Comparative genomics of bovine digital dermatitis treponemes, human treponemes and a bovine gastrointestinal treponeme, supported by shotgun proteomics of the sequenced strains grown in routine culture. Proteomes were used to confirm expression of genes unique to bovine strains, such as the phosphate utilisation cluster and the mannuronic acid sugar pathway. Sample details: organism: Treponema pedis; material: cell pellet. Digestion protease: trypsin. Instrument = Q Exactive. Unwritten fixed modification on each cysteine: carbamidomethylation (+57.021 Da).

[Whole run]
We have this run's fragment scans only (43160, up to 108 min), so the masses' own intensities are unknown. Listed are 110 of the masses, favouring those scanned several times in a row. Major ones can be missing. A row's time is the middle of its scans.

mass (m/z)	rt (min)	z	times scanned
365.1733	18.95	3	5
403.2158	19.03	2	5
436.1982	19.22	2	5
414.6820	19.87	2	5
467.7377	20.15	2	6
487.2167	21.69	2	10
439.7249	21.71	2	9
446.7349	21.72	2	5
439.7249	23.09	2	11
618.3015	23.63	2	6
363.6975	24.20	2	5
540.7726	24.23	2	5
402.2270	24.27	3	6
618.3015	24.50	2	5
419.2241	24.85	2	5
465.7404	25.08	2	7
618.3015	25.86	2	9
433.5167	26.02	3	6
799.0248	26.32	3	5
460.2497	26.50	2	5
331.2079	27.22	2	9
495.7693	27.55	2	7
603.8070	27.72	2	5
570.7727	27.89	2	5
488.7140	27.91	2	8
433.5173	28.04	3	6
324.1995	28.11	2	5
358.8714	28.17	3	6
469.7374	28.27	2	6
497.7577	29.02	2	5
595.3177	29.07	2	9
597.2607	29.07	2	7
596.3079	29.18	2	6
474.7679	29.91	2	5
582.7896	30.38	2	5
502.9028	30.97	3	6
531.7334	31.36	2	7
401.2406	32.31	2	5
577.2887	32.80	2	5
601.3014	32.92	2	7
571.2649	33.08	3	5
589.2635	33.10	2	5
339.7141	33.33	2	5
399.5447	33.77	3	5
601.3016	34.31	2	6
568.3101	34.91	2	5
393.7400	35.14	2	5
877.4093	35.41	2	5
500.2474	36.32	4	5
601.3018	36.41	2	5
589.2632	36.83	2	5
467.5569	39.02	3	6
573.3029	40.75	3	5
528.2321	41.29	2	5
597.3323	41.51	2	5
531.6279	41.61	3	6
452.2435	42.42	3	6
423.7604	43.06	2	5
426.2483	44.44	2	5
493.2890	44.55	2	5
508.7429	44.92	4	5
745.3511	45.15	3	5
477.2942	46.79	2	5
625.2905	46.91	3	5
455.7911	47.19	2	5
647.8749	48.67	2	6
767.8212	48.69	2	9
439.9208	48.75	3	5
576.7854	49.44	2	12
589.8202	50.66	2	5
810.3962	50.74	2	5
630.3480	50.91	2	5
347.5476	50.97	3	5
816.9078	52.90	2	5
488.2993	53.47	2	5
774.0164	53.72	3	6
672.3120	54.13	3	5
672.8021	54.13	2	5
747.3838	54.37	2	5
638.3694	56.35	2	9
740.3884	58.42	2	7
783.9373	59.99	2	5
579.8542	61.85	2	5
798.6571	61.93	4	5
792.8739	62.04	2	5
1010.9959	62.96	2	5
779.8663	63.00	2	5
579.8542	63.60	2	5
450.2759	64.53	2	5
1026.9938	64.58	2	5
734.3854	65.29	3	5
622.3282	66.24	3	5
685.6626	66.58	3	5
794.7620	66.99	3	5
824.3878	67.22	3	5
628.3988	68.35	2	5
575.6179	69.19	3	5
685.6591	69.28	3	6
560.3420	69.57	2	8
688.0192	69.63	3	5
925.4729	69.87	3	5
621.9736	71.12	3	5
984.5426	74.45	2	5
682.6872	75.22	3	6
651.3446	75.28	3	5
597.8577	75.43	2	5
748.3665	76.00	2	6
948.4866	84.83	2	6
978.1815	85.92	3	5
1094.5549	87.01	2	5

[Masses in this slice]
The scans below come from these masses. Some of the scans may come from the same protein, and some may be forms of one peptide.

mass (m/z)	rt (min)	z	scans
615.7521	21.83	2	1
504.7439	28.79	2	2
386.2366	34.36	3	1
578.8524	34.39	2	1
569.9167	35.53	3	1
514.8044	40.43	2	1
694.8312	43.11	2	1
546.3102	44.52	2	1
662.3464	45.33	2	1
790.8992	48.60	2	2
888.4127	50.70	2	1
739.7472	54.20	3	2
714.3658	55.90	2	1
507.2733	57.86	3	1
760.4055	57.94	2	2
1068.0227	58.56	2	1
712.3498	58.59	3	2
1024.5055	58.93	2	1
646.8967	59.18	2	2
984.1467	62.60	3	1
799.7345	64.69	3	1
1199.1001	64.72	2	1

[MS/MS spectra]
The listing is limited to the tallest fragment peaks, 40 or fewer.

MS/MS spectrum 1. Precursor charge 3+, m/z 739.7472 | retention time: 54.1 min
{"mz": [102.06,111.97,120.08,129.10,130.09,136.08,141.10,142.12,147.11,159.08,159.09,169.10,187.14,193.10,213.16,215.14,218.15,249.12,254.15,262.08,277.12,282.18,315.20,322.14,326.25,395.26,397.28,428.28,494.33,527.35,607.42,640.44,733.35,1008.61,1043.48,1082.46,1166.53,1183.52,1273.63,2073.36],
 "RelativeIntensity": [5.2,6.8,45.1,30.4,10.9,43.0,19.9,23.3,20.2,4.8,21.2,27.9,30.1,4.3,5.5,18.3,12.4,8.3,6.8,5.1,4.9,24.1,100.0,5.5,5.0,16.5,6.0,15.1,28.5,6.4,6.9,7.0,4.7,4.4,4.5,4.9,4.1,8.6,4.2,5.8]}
Shortlist:
1. ITGYTCTKEELPAILVIPAK (highly likely)
Protein: Surface antigen BspA (TPE_1291, S6A3Q6, Treponema pedis)
Explained peaks: y1 (147.11); y2 (218.15); y3 (315.20); y4 (428.28); y5 (527.35); y6 (640.44); b2 (215.14); b10 (1183.52); y1-H2O (129.10); y1-NH3 (130.09); b3-H2O (254.15); a2 (187.14); int. PA-CO (141.10); int. TG (159.08); int. PA (169.10); int. LV (213.16); int. TC (262.08); int. LPA (282.18); int. TGY (322.14); int. ILV (326.25); int. LPAI (395.26); int. AILV (397.28); int. PAILV (494.33); int. PAILVI (607.42); imm E (102.06); imm Y (136.08)

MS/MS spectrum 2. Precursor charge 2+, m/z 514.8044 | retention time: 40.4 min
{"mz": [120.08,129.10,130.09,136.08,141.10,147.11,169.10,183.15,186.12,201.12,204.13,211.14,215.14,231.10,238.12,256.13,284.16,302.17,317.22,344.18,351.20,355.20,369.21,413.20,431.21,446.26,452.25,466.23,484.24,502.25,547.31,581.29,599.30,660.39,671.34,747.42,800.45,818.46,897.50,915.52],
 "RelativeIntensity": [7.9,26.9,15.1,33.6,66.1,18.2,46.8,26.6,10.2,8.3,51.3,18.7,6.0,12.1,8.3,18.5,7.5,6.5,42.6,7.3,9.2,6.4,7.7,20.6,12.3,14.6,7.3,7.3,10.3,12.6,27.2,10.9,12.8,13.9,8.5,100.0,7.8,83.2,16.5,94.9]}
Shortlist:
1. LPASLTEIGK (almost certain)
Protein: Surface antigen BspA (TPE_1291, S6A3Q6, Treponema pedis)
Explained peaks: y1 (147.11); y2 (204.13); y3 (317.22); y4 (446.26); y5 (547.31); y6 (660.39); y7 (747.42); y8 (818.46); y9 (915.52); b2 (211.14); b4 (369.21); y1-H2O (129.10); y1-NH3 (130.09); y2-H2O (186.12); y8-H2O (800.45); y9-H2O (897.50); b4-H2O (351.20); a2 (183.15); int. PA-CO (141.10); int. PA (169.10); int. SL (201.12); int. LT (215.14); int. TE (231.10); int. PAS-H2O (238.12); int. PAS (256.13); int. SLT-H2O (284.16); int. SLT (302.17); int. LTE (344.18); int. SLTE (431.21); int. PASLTE (599.30)

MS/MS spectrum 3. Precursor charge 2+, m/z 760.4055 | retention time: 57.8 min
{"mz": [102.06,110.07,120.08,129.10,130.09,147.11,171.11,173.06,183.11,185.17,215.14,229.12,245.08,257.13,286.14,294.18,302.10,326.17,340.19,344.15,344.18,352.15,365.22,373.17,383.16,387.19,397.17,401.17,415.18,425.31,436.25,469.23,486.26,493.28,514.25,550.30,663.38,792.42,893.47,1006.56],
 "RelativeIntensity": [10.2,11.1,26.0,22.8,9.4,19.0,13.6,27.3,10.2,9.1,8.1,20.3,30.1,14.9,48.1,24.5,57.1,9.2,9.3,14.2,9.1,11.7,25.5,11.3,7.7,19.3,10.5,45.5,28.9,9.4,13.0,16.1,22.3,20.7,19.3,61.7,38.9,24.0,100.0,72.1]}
Shortlist:
1. IGDEVITEIGGAAFK (almost certain)
Protein: Surface antigen BspA (TPE_1291, S6A3Q6, Treponema pedis)
Explained peaks: y1 (147.11); y2 (294.18); y3 (365.22); y4 (436.25); y5 (493.28); y6 (550.30); y7 (663.38); y8 (792.42); y9 (893.47); y10 (1006.56); b2 (171.11); b3 (286.14); b4 (415.18); b5 (514.25); y1-H2O (129.10); y1-NH3 (130.09); b4-H2O (397.17); a4 (387.19); a5 (486.26); int. GD (173.06); int. IT (215.14); int. EV (229.12); int. DE (245.08); int. GGAA (257.13); int. GDE (302.10); int. ITE-H2O (326.17); int. DEV (344.15); int. ITE (344.18); int. GDEV (401.17); imm E (102.06); imm F (120.08)

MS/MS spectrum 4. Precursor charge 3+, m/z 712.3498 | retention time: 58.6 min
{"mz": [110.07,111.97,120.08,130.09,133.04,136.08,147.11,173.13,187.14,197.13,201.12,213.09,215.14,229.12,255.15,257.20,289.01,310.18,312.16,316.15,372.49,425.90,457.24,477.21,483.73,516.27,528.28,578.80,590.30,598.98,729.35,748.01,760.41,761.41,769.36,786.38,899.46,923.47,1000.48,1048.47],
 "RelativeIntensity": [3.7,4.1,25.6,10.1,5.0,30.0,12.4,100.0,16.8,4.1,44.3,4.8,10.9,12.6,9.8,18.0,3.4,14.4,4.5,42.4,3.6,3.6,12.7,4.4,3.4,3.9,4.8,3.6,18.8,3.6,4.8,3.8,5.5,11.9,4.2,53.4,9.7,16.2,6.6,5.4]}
Shortlist:
1. SIDLSGCTSLTTIGNSAFYK (almost certain)
Protein: Surface antigen BspA (TPE_1291, S6A3Q6, Treponema pedis)
Explained peaks: y1 (147.11); y2 (310.18); y3 (457.24); y4 (528.28); y6 (729.35); y7 (786.38); y8 (899.46); b2 (201.12); b3 (316.15); b5 (516.27); y1-NH3 (130.09); y7-NH3 (769.36); a2 (173.13); int. LT-CO (187.14); int. LT-H2O (197.13); int. LT (215.14); int. ID (229.12); imm F (120.08); imm C(cam) (133.04); imm Y (136.08)

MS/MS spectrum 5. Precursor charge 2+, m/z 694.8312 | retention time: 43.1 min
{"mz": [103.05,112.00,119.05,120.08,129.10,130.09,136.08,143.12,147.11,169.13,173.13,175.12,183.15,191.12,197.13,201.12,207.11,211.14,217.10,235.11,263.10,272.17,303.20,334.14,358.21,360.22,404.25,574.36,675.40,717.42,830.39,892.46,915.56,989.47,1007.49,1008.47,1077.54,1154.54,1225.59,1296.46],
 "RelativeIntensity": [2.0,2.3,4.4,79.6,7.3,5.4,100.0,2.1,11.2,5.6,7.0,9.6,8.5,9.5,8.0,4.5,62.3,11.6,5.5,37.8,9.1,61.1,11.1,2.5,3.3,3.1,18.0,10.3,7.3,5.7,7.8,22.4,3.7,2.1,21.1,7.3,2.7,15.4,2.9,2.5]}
Shortlist:
1. YAFDGCTGLTGVK (almost certain)
Protein: Surface antigen BspA (TPE_1291, S6A3Q6, Treponema pedis)
Explained peaks: y1 (147.11); y3 (303.20); y4 (404.25); y6 (574.36); y7 (675.40); y9 (892.46); y10 (1007.49); y11 (1154.54); y12 (1225.59); b2 (235.11); y1-H2O (129.10); y1-NH3 (130.09); y10-H2O (989.47); b2-H2O (217.10); a2 (207.11); int. FD (263.10); int. AFD (334.14); imm F (120.08); imm Y (136.08)

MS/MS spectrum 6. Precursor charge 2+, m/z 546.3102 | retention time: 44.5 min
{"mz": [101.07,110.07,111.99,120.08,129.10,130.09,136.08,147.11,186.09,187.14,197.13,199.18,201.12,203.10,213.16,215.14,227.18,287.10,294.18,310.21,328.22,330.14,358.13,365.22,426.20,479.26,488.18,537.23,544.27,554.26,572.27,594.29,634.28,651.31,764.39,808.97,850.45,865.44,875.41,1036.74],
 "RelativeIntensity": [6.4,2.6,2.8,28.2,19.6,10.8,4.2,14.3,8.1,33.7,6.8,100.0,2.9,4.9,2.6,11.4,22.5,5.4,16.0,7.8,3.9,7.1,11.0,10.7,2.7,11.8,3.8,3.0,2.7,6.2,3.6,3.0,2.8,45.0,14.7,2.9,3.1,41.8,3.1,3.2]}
Shortlist:
1. LITIGDNAFK (almost certain)
Protein: Surface antigen BspA (TPE_1291, S6A3Q6, Treponema pedis)
Explained peaks: y1 (147.11); y2 (294.18); y3 (365.22); y4 (479.26); y5 (594.29); y6 (651.31); y7 (764.39); y8 (865.44); b2 (227.18); b3 (328.22); y1-H2O (129.10); y1-NH3 (130.09); y6-NH3 (634.28); b3-H2O (310.21); a2 (199.18); int. NA (186.09); int. IT-CO (187.14); int. IT-H2O (197.13); int. IT (215.14); int. GDN (287.10); int. GDNA (358.13); imm F (120.08)

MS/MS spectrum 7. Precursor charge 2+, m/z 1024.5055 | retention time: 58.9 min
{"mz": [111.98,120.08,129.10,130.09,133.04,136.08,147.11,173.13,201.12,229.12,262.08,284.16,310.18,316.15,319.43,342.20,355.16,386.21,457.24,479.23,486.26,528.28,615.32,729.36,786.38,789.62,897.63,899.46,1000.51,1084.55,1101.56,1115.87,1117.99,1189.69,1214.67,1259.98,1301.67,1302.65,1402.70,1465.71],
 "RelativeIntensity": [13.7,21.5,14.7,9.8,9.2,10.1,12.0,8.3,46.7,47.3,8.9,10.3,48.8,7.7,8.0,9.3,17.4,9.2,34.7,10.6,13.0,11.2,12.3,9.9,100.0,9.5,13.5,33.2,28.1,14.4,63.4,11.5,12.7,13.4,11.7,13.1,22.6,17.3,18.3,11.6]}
Shortlist:
1. LDLSGCTSLTTIGNSAFYK (about even)
2. IDLSGCTSLTTIGNSAFYK (about even)
Protein: Surface antigen BspA (TPE_1291, S6A3Q6, Treponema pedis)
Explained peaks for the first candidate: y1 (147.11); y2 (310.18); y3 (457.24); y4 (528.28); y5 (615.32); y6 (729.36); y7 (786.38); y8 (899.46); y9 (1000.51); y10 (1101.56); y12 (1301.67); y13 (1402.70); b2 (229.12); b3 (342.20); b5 (486.26); y1-H2O (129.10); y1-NH3 (130.09); y10-NH3 (1084.55); a2 (201.12); int. CT (262.08); int. DLS (316.15); imm F (120.08); imm C(cam) (133.04); imm Y (136.08)

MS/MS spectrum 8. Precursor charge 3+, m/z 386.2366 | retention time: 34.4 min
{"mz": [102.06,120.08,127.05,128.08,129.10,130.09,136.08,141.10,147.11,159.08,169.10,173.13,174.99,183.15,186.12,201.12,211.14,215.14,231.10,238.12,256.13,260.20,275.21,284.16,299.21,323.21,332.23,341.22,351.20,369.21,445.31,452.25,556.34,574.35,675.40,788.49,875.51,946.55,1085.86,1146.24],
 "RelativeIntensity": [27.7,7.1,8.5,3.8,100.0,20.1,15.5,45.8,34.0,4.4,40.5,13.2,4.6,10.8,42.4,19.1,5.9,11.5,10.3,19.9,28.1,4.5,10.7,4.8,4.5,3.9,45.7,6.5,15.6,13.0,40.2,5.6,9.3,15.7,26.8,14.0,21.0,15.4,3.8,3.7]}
Against scan 2, this peptide measures about 128.09 Da heavier. Recurring here: scan 2's b2, b4 and y1. Shifted by that mass: scan 2's y2 to 332.23 (y3 here), y3 to 445.31 (y4 here), y4 to 574.35 (y5 here), y5 to 675.40 (y6 here), y6 to 788.49 (y7 here).
Shortlist:
1. LPASLTEIGKK (almost certain)
Protein: Surface antigen BspA (TPE_1291, S6A3Q6, Treponema pedis)
Explained peaks: y1 (147.11); y2 (275.21); y3 (332.23); y4 (445.31); y5 (574.35); y6 (675.40); y7 (788.49); y8 (875.51); y9 (946.55); b2 (211.14); b4 (369.21); y1-H2O (129.10); y1-NH3 (130.09); y5-H2O (556.34); b4-H2O (351.20); a2 (183.15); a4 (341.22); int. PA-CO (141.10); int. AS (159.08); int. PA (169.10); int. SL-CO (173.13); int. GK (186.12); int. SL (201.12); int. LT (215.14); int. TE (231.10); int. PAS-H2O (238.12); int. PAS (256.13); int. IGK (299.21); imm E (102.06)

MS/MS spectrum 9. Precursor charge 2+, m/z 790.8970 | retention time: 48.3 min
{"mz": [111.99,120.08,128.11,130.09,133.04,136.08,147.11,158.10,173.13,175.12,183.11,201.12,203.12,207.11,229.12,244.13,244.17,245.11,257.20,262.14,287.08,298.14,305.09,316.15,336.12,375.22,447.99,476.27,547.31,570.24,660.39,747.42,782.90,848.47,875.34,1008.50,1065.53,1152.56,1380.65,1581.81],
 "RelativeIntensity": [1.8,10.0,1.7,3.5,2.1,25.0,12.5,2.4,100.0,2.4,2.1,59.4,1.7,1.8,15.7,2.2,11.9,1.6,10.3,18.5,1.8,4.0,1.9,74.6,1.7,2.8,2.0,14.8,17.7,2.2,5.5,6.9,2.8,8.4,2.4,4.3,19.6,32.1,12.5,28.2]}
Shortlist:
1. SIDLSGCTSLATIDK (almost certain)
Protein: Surface antigen BspA (TPE_1291, S6A3Q6, Treponema pedis)
Explained peaks: y1 (147.11); y2 (262.14); y3 (375.22); y4 (476.27); y5 (547.31); y6 (660.39); y7 (747.42); y8 (848.47); y9 (1008.50); y10 (1065.53); y11 (1152.56); b2 (201.12); b3 (316.15); y1-NH3 (130.09); y2-H2O (244.13); y2-NH3 (245.11); b2-H2O (183.11); b3-H2O (298.14); a2 (173.13); int. ID (229.12); int. SGC-H2O (287.08); int. SGC (305.09); imm C(cam) (133.04)

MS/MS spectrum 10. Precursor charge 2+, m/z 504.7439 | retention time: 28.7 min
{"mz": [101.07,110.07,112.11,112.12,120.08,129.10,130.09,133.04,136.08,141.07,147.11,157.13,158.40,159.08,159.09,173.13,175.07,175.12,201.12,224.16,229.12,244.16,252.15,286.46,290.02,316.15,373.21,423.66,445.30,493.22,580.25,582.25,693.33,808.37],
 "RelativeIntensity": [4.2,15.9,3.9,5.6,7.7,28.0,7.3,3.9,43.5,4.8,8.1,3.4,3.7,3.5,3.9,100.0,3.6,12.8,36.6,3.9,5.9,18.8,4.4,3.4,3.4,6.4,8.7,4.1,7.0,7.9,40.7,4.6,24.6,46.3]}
Shortlist:
1. SLDLSGCTR (almost certain)
Protein: Surface antigen BspA (TPE_1291, S6A3Q6, Treponema pedis)
Explained peaks: y1 (175.12); y4 (493.22); y5 (580.25); y6 (693.33); y7 (808.37); b2 (201.12); b3 (316.15); a2 (173.13); int. LD (229.12); imm C(cam) (133.04)

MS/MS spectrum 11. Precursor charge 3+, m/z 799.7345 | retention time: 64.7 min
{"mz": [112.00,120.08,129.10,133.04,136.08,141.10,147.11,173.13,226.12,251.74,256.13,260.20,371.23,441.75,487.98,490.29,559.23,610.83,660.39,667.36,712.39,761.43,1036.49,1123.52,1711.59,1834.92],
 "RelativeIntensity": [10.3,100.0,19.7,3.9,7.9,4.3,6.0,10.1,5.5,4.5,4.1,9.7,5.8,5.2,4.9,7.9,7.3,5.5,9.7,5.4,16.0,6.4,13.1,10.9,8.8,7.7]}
Shortlist:
1. LPASLTEIGSSAFSDCTGLTELK (highly likely)
Protein: Surface antigen BspA (TPE_1291, S6A3Q6, Treponema pedis)
Explained peaks: y1 (147.11); y2 (260.20); y4 (490.29); y6 (660.39); y7 (761.43); y9 (1036.49); y10 (1123.52); b7 (712.39); y1-H2O (129.10); y3-H2O (371.23); int. PAS (256.13); imm F (120.08); imm C(cam) (133.04)

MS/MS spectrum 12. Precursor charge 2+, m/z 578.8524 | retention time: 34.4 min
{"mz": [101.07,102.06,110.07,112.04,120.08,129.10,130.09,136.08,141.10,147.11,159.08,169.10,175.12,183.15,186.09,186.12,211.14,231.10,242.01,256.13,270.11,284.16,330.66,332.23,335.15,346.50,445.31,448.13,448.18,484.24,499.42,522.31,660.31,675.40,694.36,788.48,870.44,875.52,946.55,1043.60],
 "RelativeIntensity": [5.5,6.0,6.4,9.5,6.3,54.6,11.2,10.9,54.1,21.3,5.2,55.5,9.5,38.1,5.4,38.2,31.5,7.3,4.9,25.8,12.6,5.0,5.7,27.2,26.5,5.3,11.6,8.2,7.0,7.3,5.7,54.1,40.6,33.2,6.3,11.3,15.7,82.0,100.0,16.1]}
Same neutral mass as scan 8, in a different charge state and at about the same time. Shared peaks include that scan's b2, y1, y3, y4, y6, y7, y8 and y9.
Shortlist:
1. LPASLTEIGKK (almost certain)
Protein: Surface antigen BspA (TPE_1291, S6A3Q6, Treponema pedis)
Explained peaks: y1 (147.11); y3 (332.23); y4 (445.31); y6 (675.40); y7 (788.48); y8 (875.52); y9 (946.55); y10 (1043.60); y10^2+ (522.31); b2 (211.14); y1-H2O (129.10); y1-NH3 (130.09); b7-H2O (694.36); a2 (183.15); int. PA-CO (141.10); int. AS (159.08); int. PA (169.10); int. GK (186.12); int. TE (231.10); int. PAS (256.13); imm E (102.06)

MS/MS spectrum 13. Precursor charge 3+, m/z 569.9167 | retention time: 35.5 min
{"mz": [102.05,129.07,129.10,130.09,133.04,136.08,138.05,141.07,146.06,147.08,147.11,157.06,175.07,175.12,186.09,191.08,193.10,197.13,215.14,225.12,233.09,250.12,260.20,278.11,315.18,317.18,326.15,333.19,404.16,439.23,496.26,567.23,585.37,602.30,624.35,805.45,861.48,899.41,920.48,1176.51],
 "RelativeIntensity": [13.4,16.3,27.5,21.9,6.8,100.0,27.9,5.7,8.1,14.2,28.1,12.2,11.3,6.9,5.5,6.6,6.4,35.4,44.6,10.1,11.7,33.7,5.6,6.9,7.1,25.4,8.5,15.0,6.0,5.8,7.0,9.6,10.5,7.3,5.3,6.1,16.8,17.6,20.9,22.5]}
Shortlist:
1. ELSSDGGYCDKYWK (highly likely)
Protein: Surface antigen BspA (TPE_1291, S6A3Q6, Treponema pedis)
Explained peaks: y1 (147.11); y2 (333.19); y3 (496.26); y4 (624.35); y6 (899.41); y9 (1176.51); y1-H2O (129.10); y1-NH3 (130.09); b2-H2O (225.12); a1 (102.05); a2 (215.14); int. SS-CO (147.08); int. SS-H2O (157.06); int. SS (175.07); int. GGY (278.11); int. YCDK (567.23); imm C(cam) (133.04); imm Y (136.08)

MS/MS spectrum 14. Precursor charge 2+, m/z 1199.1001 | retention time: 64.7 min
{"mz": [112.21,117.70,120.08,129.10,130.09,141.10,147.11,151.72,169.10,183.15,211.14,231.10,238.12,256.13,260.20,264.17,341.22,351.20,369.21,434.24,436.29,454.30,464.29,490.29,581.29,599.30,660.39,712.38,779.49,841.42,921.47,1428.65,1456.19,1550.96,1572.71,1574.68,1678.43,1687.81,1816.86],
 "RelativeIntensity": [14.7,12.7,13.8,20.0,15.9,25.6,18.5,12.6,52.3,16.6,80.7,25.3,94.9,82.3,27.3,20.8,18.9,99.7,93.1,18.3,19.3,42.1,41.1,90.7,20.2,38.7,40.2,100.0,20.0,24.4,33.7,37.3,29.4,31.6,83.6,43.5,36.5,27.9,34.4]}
Same neutral mass as scan 11, in a different charge state and at about the same time. Recurring here: scan 11's b7, y1, y2, y4 and y6.
Shortlist:
1. LPASLTEIGSSAFSDCTGLTELK (highly likely)
Protein: Surface antigen BspA (TPE_1291, S6A3Q6, Treponema pedis)
Explained peaks: y1 (147.11); y2 (260.20); y4 (490.29); y6 (660.39); y8 (921.47); y13 (1428.65); y15 (1572.71); b2 (211.14); b4 (369.21); b7 (712.38); y1-H2O (129.10); y1-NH3 (130.09); b3-H2O (264.17); b4-H2O (351.20); b5-H2O (464.29); a2 (183.15); a4 (341.22); int. PA-CO (141.10); int. PA (169.10); int. TE (231.10); int. PAS-H2O (238.12); int. PAS (256.13); int. PASLTE (599.30); imm F (120.08)

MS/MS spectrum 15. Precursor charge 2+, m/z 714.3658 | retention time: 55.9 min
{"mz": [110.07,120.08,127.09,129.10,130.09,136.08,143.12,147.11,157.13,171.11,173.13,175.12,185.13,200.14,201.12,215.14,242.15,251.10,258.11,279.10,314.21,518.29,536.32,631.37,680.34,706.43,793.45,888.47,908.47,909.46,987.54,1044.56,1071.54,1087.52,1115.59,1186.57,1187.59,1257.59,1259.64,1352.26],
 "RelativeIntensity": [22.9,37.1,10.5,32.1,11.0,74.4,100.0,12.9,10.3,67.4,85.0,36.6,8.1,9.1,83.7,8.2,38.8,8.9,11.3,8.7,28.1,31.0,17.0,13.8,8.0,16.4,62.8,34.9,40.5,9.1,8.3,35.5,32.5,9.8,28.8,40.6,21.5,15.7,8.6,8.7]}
Shortlist:
1. GLADYDSAVFLTR (almost certain)
Protein: Probable lipid II flippase MurJ (mviN, S6A7R0, Treponema pedis)
Explained peaks: y1 (175.12); y4 (536.32); y6 (706.43); y7 (793.45); y8 (908.47); y9 (1071.54); y10 (1186.57); y11 (1257.59); b2 (171.11); b3 (242.15); a2 (143.12); int. LA-CO (157.13); int. LA (185.13); int. LT (215.14); imm F (120.08); imm Y (136.08)
Likely co-fragmented peptide: SLLAGVEQISNAVK, charge 2, m/z 714.91; its peaks: y1 (147.11); b2 (201.12); b3 (314.21); y5 (518.29); y6 (631.37); y8 (888.47); y9 (987.54); y10 (1044.56); y11 (1115.59)

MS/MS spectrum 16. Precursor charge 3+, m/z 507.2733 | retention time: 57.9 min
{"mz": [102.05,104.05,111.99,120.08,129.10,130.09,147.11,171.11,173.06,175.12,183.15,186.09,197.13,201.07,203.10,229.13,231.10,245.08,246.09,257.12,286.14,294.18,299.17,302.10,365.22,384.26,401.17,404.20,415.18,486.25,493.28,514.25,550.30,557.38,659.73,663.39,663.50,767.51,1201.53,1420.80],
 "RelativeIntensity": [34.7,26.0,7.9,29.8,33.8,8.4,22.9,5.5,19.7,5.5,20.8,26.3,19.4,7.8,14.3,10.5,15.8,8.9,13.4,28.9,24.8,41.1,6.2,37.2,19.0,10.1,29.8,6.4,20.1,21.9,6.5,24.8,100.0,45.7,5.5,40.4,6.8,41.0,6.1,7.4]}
The same neutral mass as scan 3, at another charge and at about the same time. Recurring here: scan 3's b4, b5, y1, y2, y3, y5, y6 and y7.
Shortlist:
1. IGDEVITEIGGAAFK (almost certain)
Protein: Surface antigen BspA (TPE_1291, S6A3Q6, Treponema pedis)
Explained peaks: y1 (147.11); y2 (294.18); y3 (365.22); y5 (493.28); y6 (550.30); y7 (663.39); b2 (171.11); b3 (286.14); b4 (415.18); b5 (514.25); y1-H2O (129.10); y1-NH3 (130.09); a5 (486.25); int. GGA (186.09); int. GGAA (257.12); int. IGGA (299.17); int. GDE (302.10); int. GDEV (401.17); imm F (120.08)

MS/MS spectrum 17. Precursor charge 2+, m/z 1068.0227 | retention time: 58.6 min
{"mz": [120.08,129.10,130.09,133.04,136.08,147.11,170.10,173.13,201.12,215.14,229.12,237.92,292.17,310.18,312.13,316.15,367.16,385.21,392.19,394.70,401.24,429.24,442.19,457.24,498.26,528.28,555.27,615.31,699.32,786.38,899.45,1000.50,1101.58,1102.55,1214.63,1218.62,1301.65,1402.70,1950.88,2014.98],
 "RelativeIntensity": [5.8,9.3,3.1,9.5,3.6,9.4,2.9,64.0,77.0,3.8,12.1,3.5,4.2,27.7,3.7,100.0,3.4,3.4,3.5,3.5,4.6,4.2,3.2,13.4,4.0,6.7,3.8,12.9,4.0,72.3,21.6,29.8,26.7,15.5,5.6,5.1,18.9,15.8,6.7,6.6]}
The same neutral mass as scan 4, at another charge and at about the same time. Recurring here: scan 4's b2, b3, y1, y2, y3, y4, y7 and y8.
Shortlist:
1. SIDLSGCTSLTTIGNSAFYK (almost certain)
Protein: Surface antigen BspA (TPE_1291, S6A3Q6, Treponema pedis)
Explained peaks: y1 (147.11); y2 (310.18); y3 (457.24); y4 (528.28); y5 (615.31); y7 (786.38); y8 (899.45); y9 (1000.50); y10 (1101.58); y11 (1214.63); y12 (1301.65); y13 (1402.70); b2 (201.12); b3 (316.15); b4 (429.24); y1-H2O (129.10); y1-NH3 (130.09); y2-H2O (292.17); b5-H2O (498.26); b6-H2O (555.27); a2 (173.13); a4 (401.24); int. LT (215.14); int. ID (229.12); imm F (120.08); imm C(cam) (133.04); imm Y (136.08)

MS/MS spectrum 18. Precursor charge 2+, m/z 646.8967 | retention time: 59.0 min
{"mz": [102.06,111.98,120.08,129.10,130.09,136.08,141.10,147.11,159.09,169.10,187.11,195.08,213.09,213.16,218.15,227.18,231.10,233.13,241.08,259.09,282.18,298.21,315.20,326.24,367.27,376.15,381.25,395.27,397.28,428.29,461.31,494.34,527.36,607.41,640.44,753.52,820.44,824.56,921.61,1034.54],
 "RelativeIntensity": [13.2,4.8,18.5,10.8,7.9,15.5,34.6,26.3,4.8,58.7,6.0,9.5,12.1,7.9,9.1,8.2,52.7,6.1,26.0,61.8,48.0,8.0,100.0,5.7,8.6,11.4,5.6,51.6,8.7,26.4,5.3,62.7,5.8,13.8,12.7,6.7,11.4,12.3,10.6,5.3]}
Compared with scan 1, this peptide measures about 924.44 Da lighter. Shared peaks include that scan's y1, y2, y3, y4, y5 and y6.
Shortlist:
1. EELPAILVIPAK (almost certain)
Protein: Surface antigen BspA (TPE_1291, S6A3Q6, Treponema pedis)
Explained peaks: y1 (147.11); y2 (218.15); y3 (315.20); y4 (428.29); y5 (527.36); y6 (640.44); y7 (753.52); y8 (824.56); y9 (921.61); y9^2+ (461.31); b2 (259.09); y1-H2O (129.10); y1-NH3 (130.09); b2-H2O (241.08); a1 (102.06); a2 (231.10); int. PA-CO (141.10); int. PA (169.10); int. LV (213.16); int. IL (227.18); int. LPA (282.18); int. AIL (298.21); int. ILV (326.24); int. VIPA (381.25); int. LPAI (395.27); int. AILV (397.28); int. PAILV (494.34); int. PAILVI (607.41)

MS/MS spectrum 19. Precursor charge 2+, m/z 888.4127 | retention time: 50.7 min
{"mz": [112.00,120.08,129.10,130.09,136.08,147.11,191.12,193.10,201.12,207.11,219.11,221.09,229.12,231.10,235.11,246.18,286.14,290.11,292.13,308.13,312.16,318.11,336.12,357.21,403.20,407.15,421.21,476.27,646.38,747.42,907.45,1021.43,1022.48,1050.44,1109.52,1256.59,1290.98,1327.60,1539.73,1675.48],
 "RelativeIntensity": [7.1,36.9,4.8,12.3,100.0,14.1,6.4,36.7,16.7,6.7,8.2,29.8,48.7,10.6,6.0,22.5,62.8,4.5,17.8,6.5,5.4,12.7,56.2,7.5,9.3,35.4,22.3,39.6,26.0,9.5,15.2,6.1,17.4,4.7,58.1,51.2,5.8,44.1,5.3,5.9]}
Shortlist:
1. IDGYAFSDCTGLTEVK (almost certain)
Protein: Surface antigen BspA (TPE_1291, S6A3Q6, Treponema pedis)
Explained peaks: y1 (147.11); y2 (246.18); y4 (476.27); y6 (646.38); y7 (747.42); y8 (907.45); y9 (1022.48); y10 (1109.52); y11 (1256.59); b2 (229.12); b3 (286.14); y1-H2O (129.10); y1-NH3 (130.09); y3-H2O (357.21); a2 (201.12); int. AF-CO (191.12); int. GY-CO (193.10); int. YA-CO (207.11); int. AF (219.11); int. GY (221.09); int. TE (231.10); int. YA (235.11); int. GYA (292.13); int. DGY (336.12); int. DGYA (407.15); imm F (120.08); imm Y (136.08)

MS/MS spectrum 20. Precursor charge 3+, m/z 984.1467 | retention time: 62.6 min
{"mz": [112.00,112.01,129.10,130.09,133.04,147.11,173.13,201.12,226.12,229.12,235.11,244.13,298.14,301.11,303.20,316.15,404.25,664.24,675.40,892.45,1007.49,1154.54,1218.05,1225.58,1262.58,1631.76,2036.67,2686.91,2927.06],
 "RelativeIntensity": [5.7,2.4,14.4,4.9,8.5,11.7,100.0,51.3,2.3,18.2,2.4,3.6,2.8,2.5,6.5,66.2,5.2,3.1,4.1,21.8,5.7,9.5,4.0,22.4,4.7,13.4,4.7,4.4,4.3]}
Relative to scan 9, the neutral mass is about 1369.64 Da heavier. Shared peaks include scan 9's b2, b3 and y1. Moved by the same mass: scan 9's y2 to 1631.76 (y15 here).
Shortlist:
1. SIDLSGCTSLATIDKYAFDGCTGLTGVK (highly likely)
Protein: Surface antigen BspA (TPE_1291, S6A3Q6, Treponema pedis)
Explained peaks: y1 (147.11); y3 (303.20); y4 (404.25); y7 (675.40); y9 (892.45); y10 (1007.49); y11 (1154.54); y12 (1225.58); y15 (1631.76); b2 (201.12); b3 (316.15); y1-H2O (129.10); y1-NH3 (130.09); b3-H2O (298.14); a2 (173.13); int. ID (229.12); int. YA (235.11); int. DK (244.13); imm C(cam) (133.04)

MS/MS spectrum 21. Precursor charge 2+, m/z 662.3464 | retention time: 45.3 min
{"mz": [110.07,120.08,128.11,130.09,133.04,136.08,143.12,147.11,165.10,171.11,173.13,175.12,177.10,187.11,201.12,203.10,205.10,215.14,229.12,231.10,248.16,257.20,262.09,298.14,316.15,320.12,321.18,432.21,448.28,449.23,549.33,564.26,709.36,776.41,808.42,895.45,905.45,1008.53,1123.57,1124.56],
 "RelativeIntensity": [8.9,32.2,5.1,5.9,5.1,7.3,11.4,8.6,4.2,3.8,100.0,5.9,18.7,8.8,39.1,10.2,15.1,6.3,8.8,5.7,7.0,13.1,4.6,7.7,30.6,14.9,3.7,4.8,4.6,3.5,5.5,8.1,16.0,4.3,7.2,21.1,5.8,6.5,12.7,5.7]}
Shortlist:
1. SIDLSVCTSLTK (almost certain)
Protein: Surface antigen BspA (TPE_1291, S6A3Q6, Treponema pedis)
Explained peaks: y1 (147.11); y2 (248.16); y4 (448.28); y5 (549.33); y6 (709.36); y7 (808.42); y8 (895.45); y10 (1123.57); b2 (201.12); b3 (316.15); y1-NH3 (130.09); b3-H2O (298.14); a2 (173.13); int. SV (187.11); int. LT (215.14); int. ID (229.12); int. CT (262.09); imm C(cam) (133.04)
Likely co-fragmented peptide: GFDVELVDQSSK, charge 2, m/z 662.33; its peaks: b2 (205.10); b3 (320.12); y3 (321.18); y4 (449.23); y5 (564.26); y8 (905.45)

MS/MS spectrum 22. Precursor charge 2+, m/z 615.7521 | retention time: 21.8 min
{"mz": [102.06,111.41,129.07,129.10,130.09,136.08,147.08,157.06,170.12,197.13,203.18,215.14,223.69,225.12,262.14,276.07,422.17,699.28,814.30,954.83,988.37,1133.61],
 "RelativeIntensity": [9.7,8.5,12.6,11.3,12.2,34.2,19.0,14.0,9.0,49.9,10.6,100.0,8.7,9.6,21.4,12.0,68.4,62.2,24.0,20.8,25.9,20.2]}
Shortlist:
1. ELSSDGGYCDK (almost certain)
Protein: Surface antigen BspA (TPE_1291, S6A3Q6, Treponema pedis)
Explained peaks: y2 (262.14); y3 (422.17); y6 (699.28); y7 (814.30); y9 (988.37); y1-H2O (129.10); y1-NH3 (130.09); b2-H2O (225.12); a1 (102.06); a2 (215.14); imm Y (136.08)

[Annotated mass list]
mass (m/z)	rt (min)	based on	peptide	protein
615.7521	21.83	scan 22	ELSSDGGYCDK	Surface antigen BspA (S6A3Q6)
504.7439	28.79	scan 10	SLDLSGCTR	Surface antigen BspA (S6A3Q6)
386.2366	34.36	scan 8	LPASLTEIGKK	Surface antigen BspA (S6A3Q6)
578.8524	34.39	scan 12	LPASLTEIGKK	Surface antigen BspA (S6A3Q6)
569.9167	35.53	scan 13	ELSSDGGYCDKYWK	Surface antigen BspA (S6A3Q6)
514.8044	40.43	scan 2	LPASLTEIGK	Surface antigen BspA (S6A3Q6)
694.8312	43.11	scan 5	YAFDGCTGLTGVK	Surface antigen BspA (S6A3Q6)
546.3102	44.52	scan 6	LITIGDNAFK	Surface antigen BspA (S6A3Q6)
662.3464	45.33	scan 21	SIDLSVCTSLTK	Surface antigen BspA (S6A3Q6)
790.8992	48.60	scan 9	SIDLSGCTSLATIDK	Surface antigen BspA (S6A3Q6)
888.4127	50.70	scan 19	IDGYAFSDCTGLTEVK	Surface antigen BspA (S6A3Q6)
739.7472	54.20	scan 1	ITGYTCTKEELPAILVIPAK	Surface antigen BspA (S6A3Q6)
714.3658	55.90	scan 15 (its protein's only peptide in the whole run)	GLADYDSAVFLTR	mviN (rests on one peptide)
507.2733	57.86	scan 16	IGDEVITEIGGAAFK	Surface antigen BspA (S6A3Q6)
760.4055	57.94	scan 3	IGDEVITEIGGAAFK	Surface antigen BspA (S6A3Q6)
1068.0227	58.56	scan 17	SIDLSGCTSLTTIGNSAFYK	Surface antigen BspA (S6A3Q6)
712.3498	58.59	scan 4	SIDLSGCTSLTTIGNSAFYK	Surface antigen BspA (S6A3Q6)
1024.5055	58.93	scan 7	LDLSGCTSLTTIGNSAFYK (I or L uncertain)	Surface antigen BspA (S6A3Q6)
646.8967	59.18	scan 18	EELPAILVIPAK	Surface antigen BspA (S6A3Q6)
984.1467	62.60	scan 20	SIDLSGCTSLATIDKYAFDGCTGLTGVK	Surface antigen BspA (S6A3Q6)
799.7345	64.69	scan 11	LPASLTEIGSSAFSDCTGLTELK	Surface antigen BspA (S6A3Q6)
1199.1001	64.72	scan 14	LPASLTEIGSSAFSDCTGLTELK	Surface antigen BspA (S6A3Q6)

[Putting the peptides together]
- Scans 1, 2, 3, 4, 5, 6, 7, 8, 9, 10, 11, 12, 13, 14, 16, 17, 18, 19, 20, 21 and 22: 17 peptides of Surface antigen BspA (TPE_1291, S6A3Q6, Treponema pedis). These scans cover residues 75-109, 117-135, 141-160, 166-216, 237-255, 262-300 and 351-364 of its 366 residues.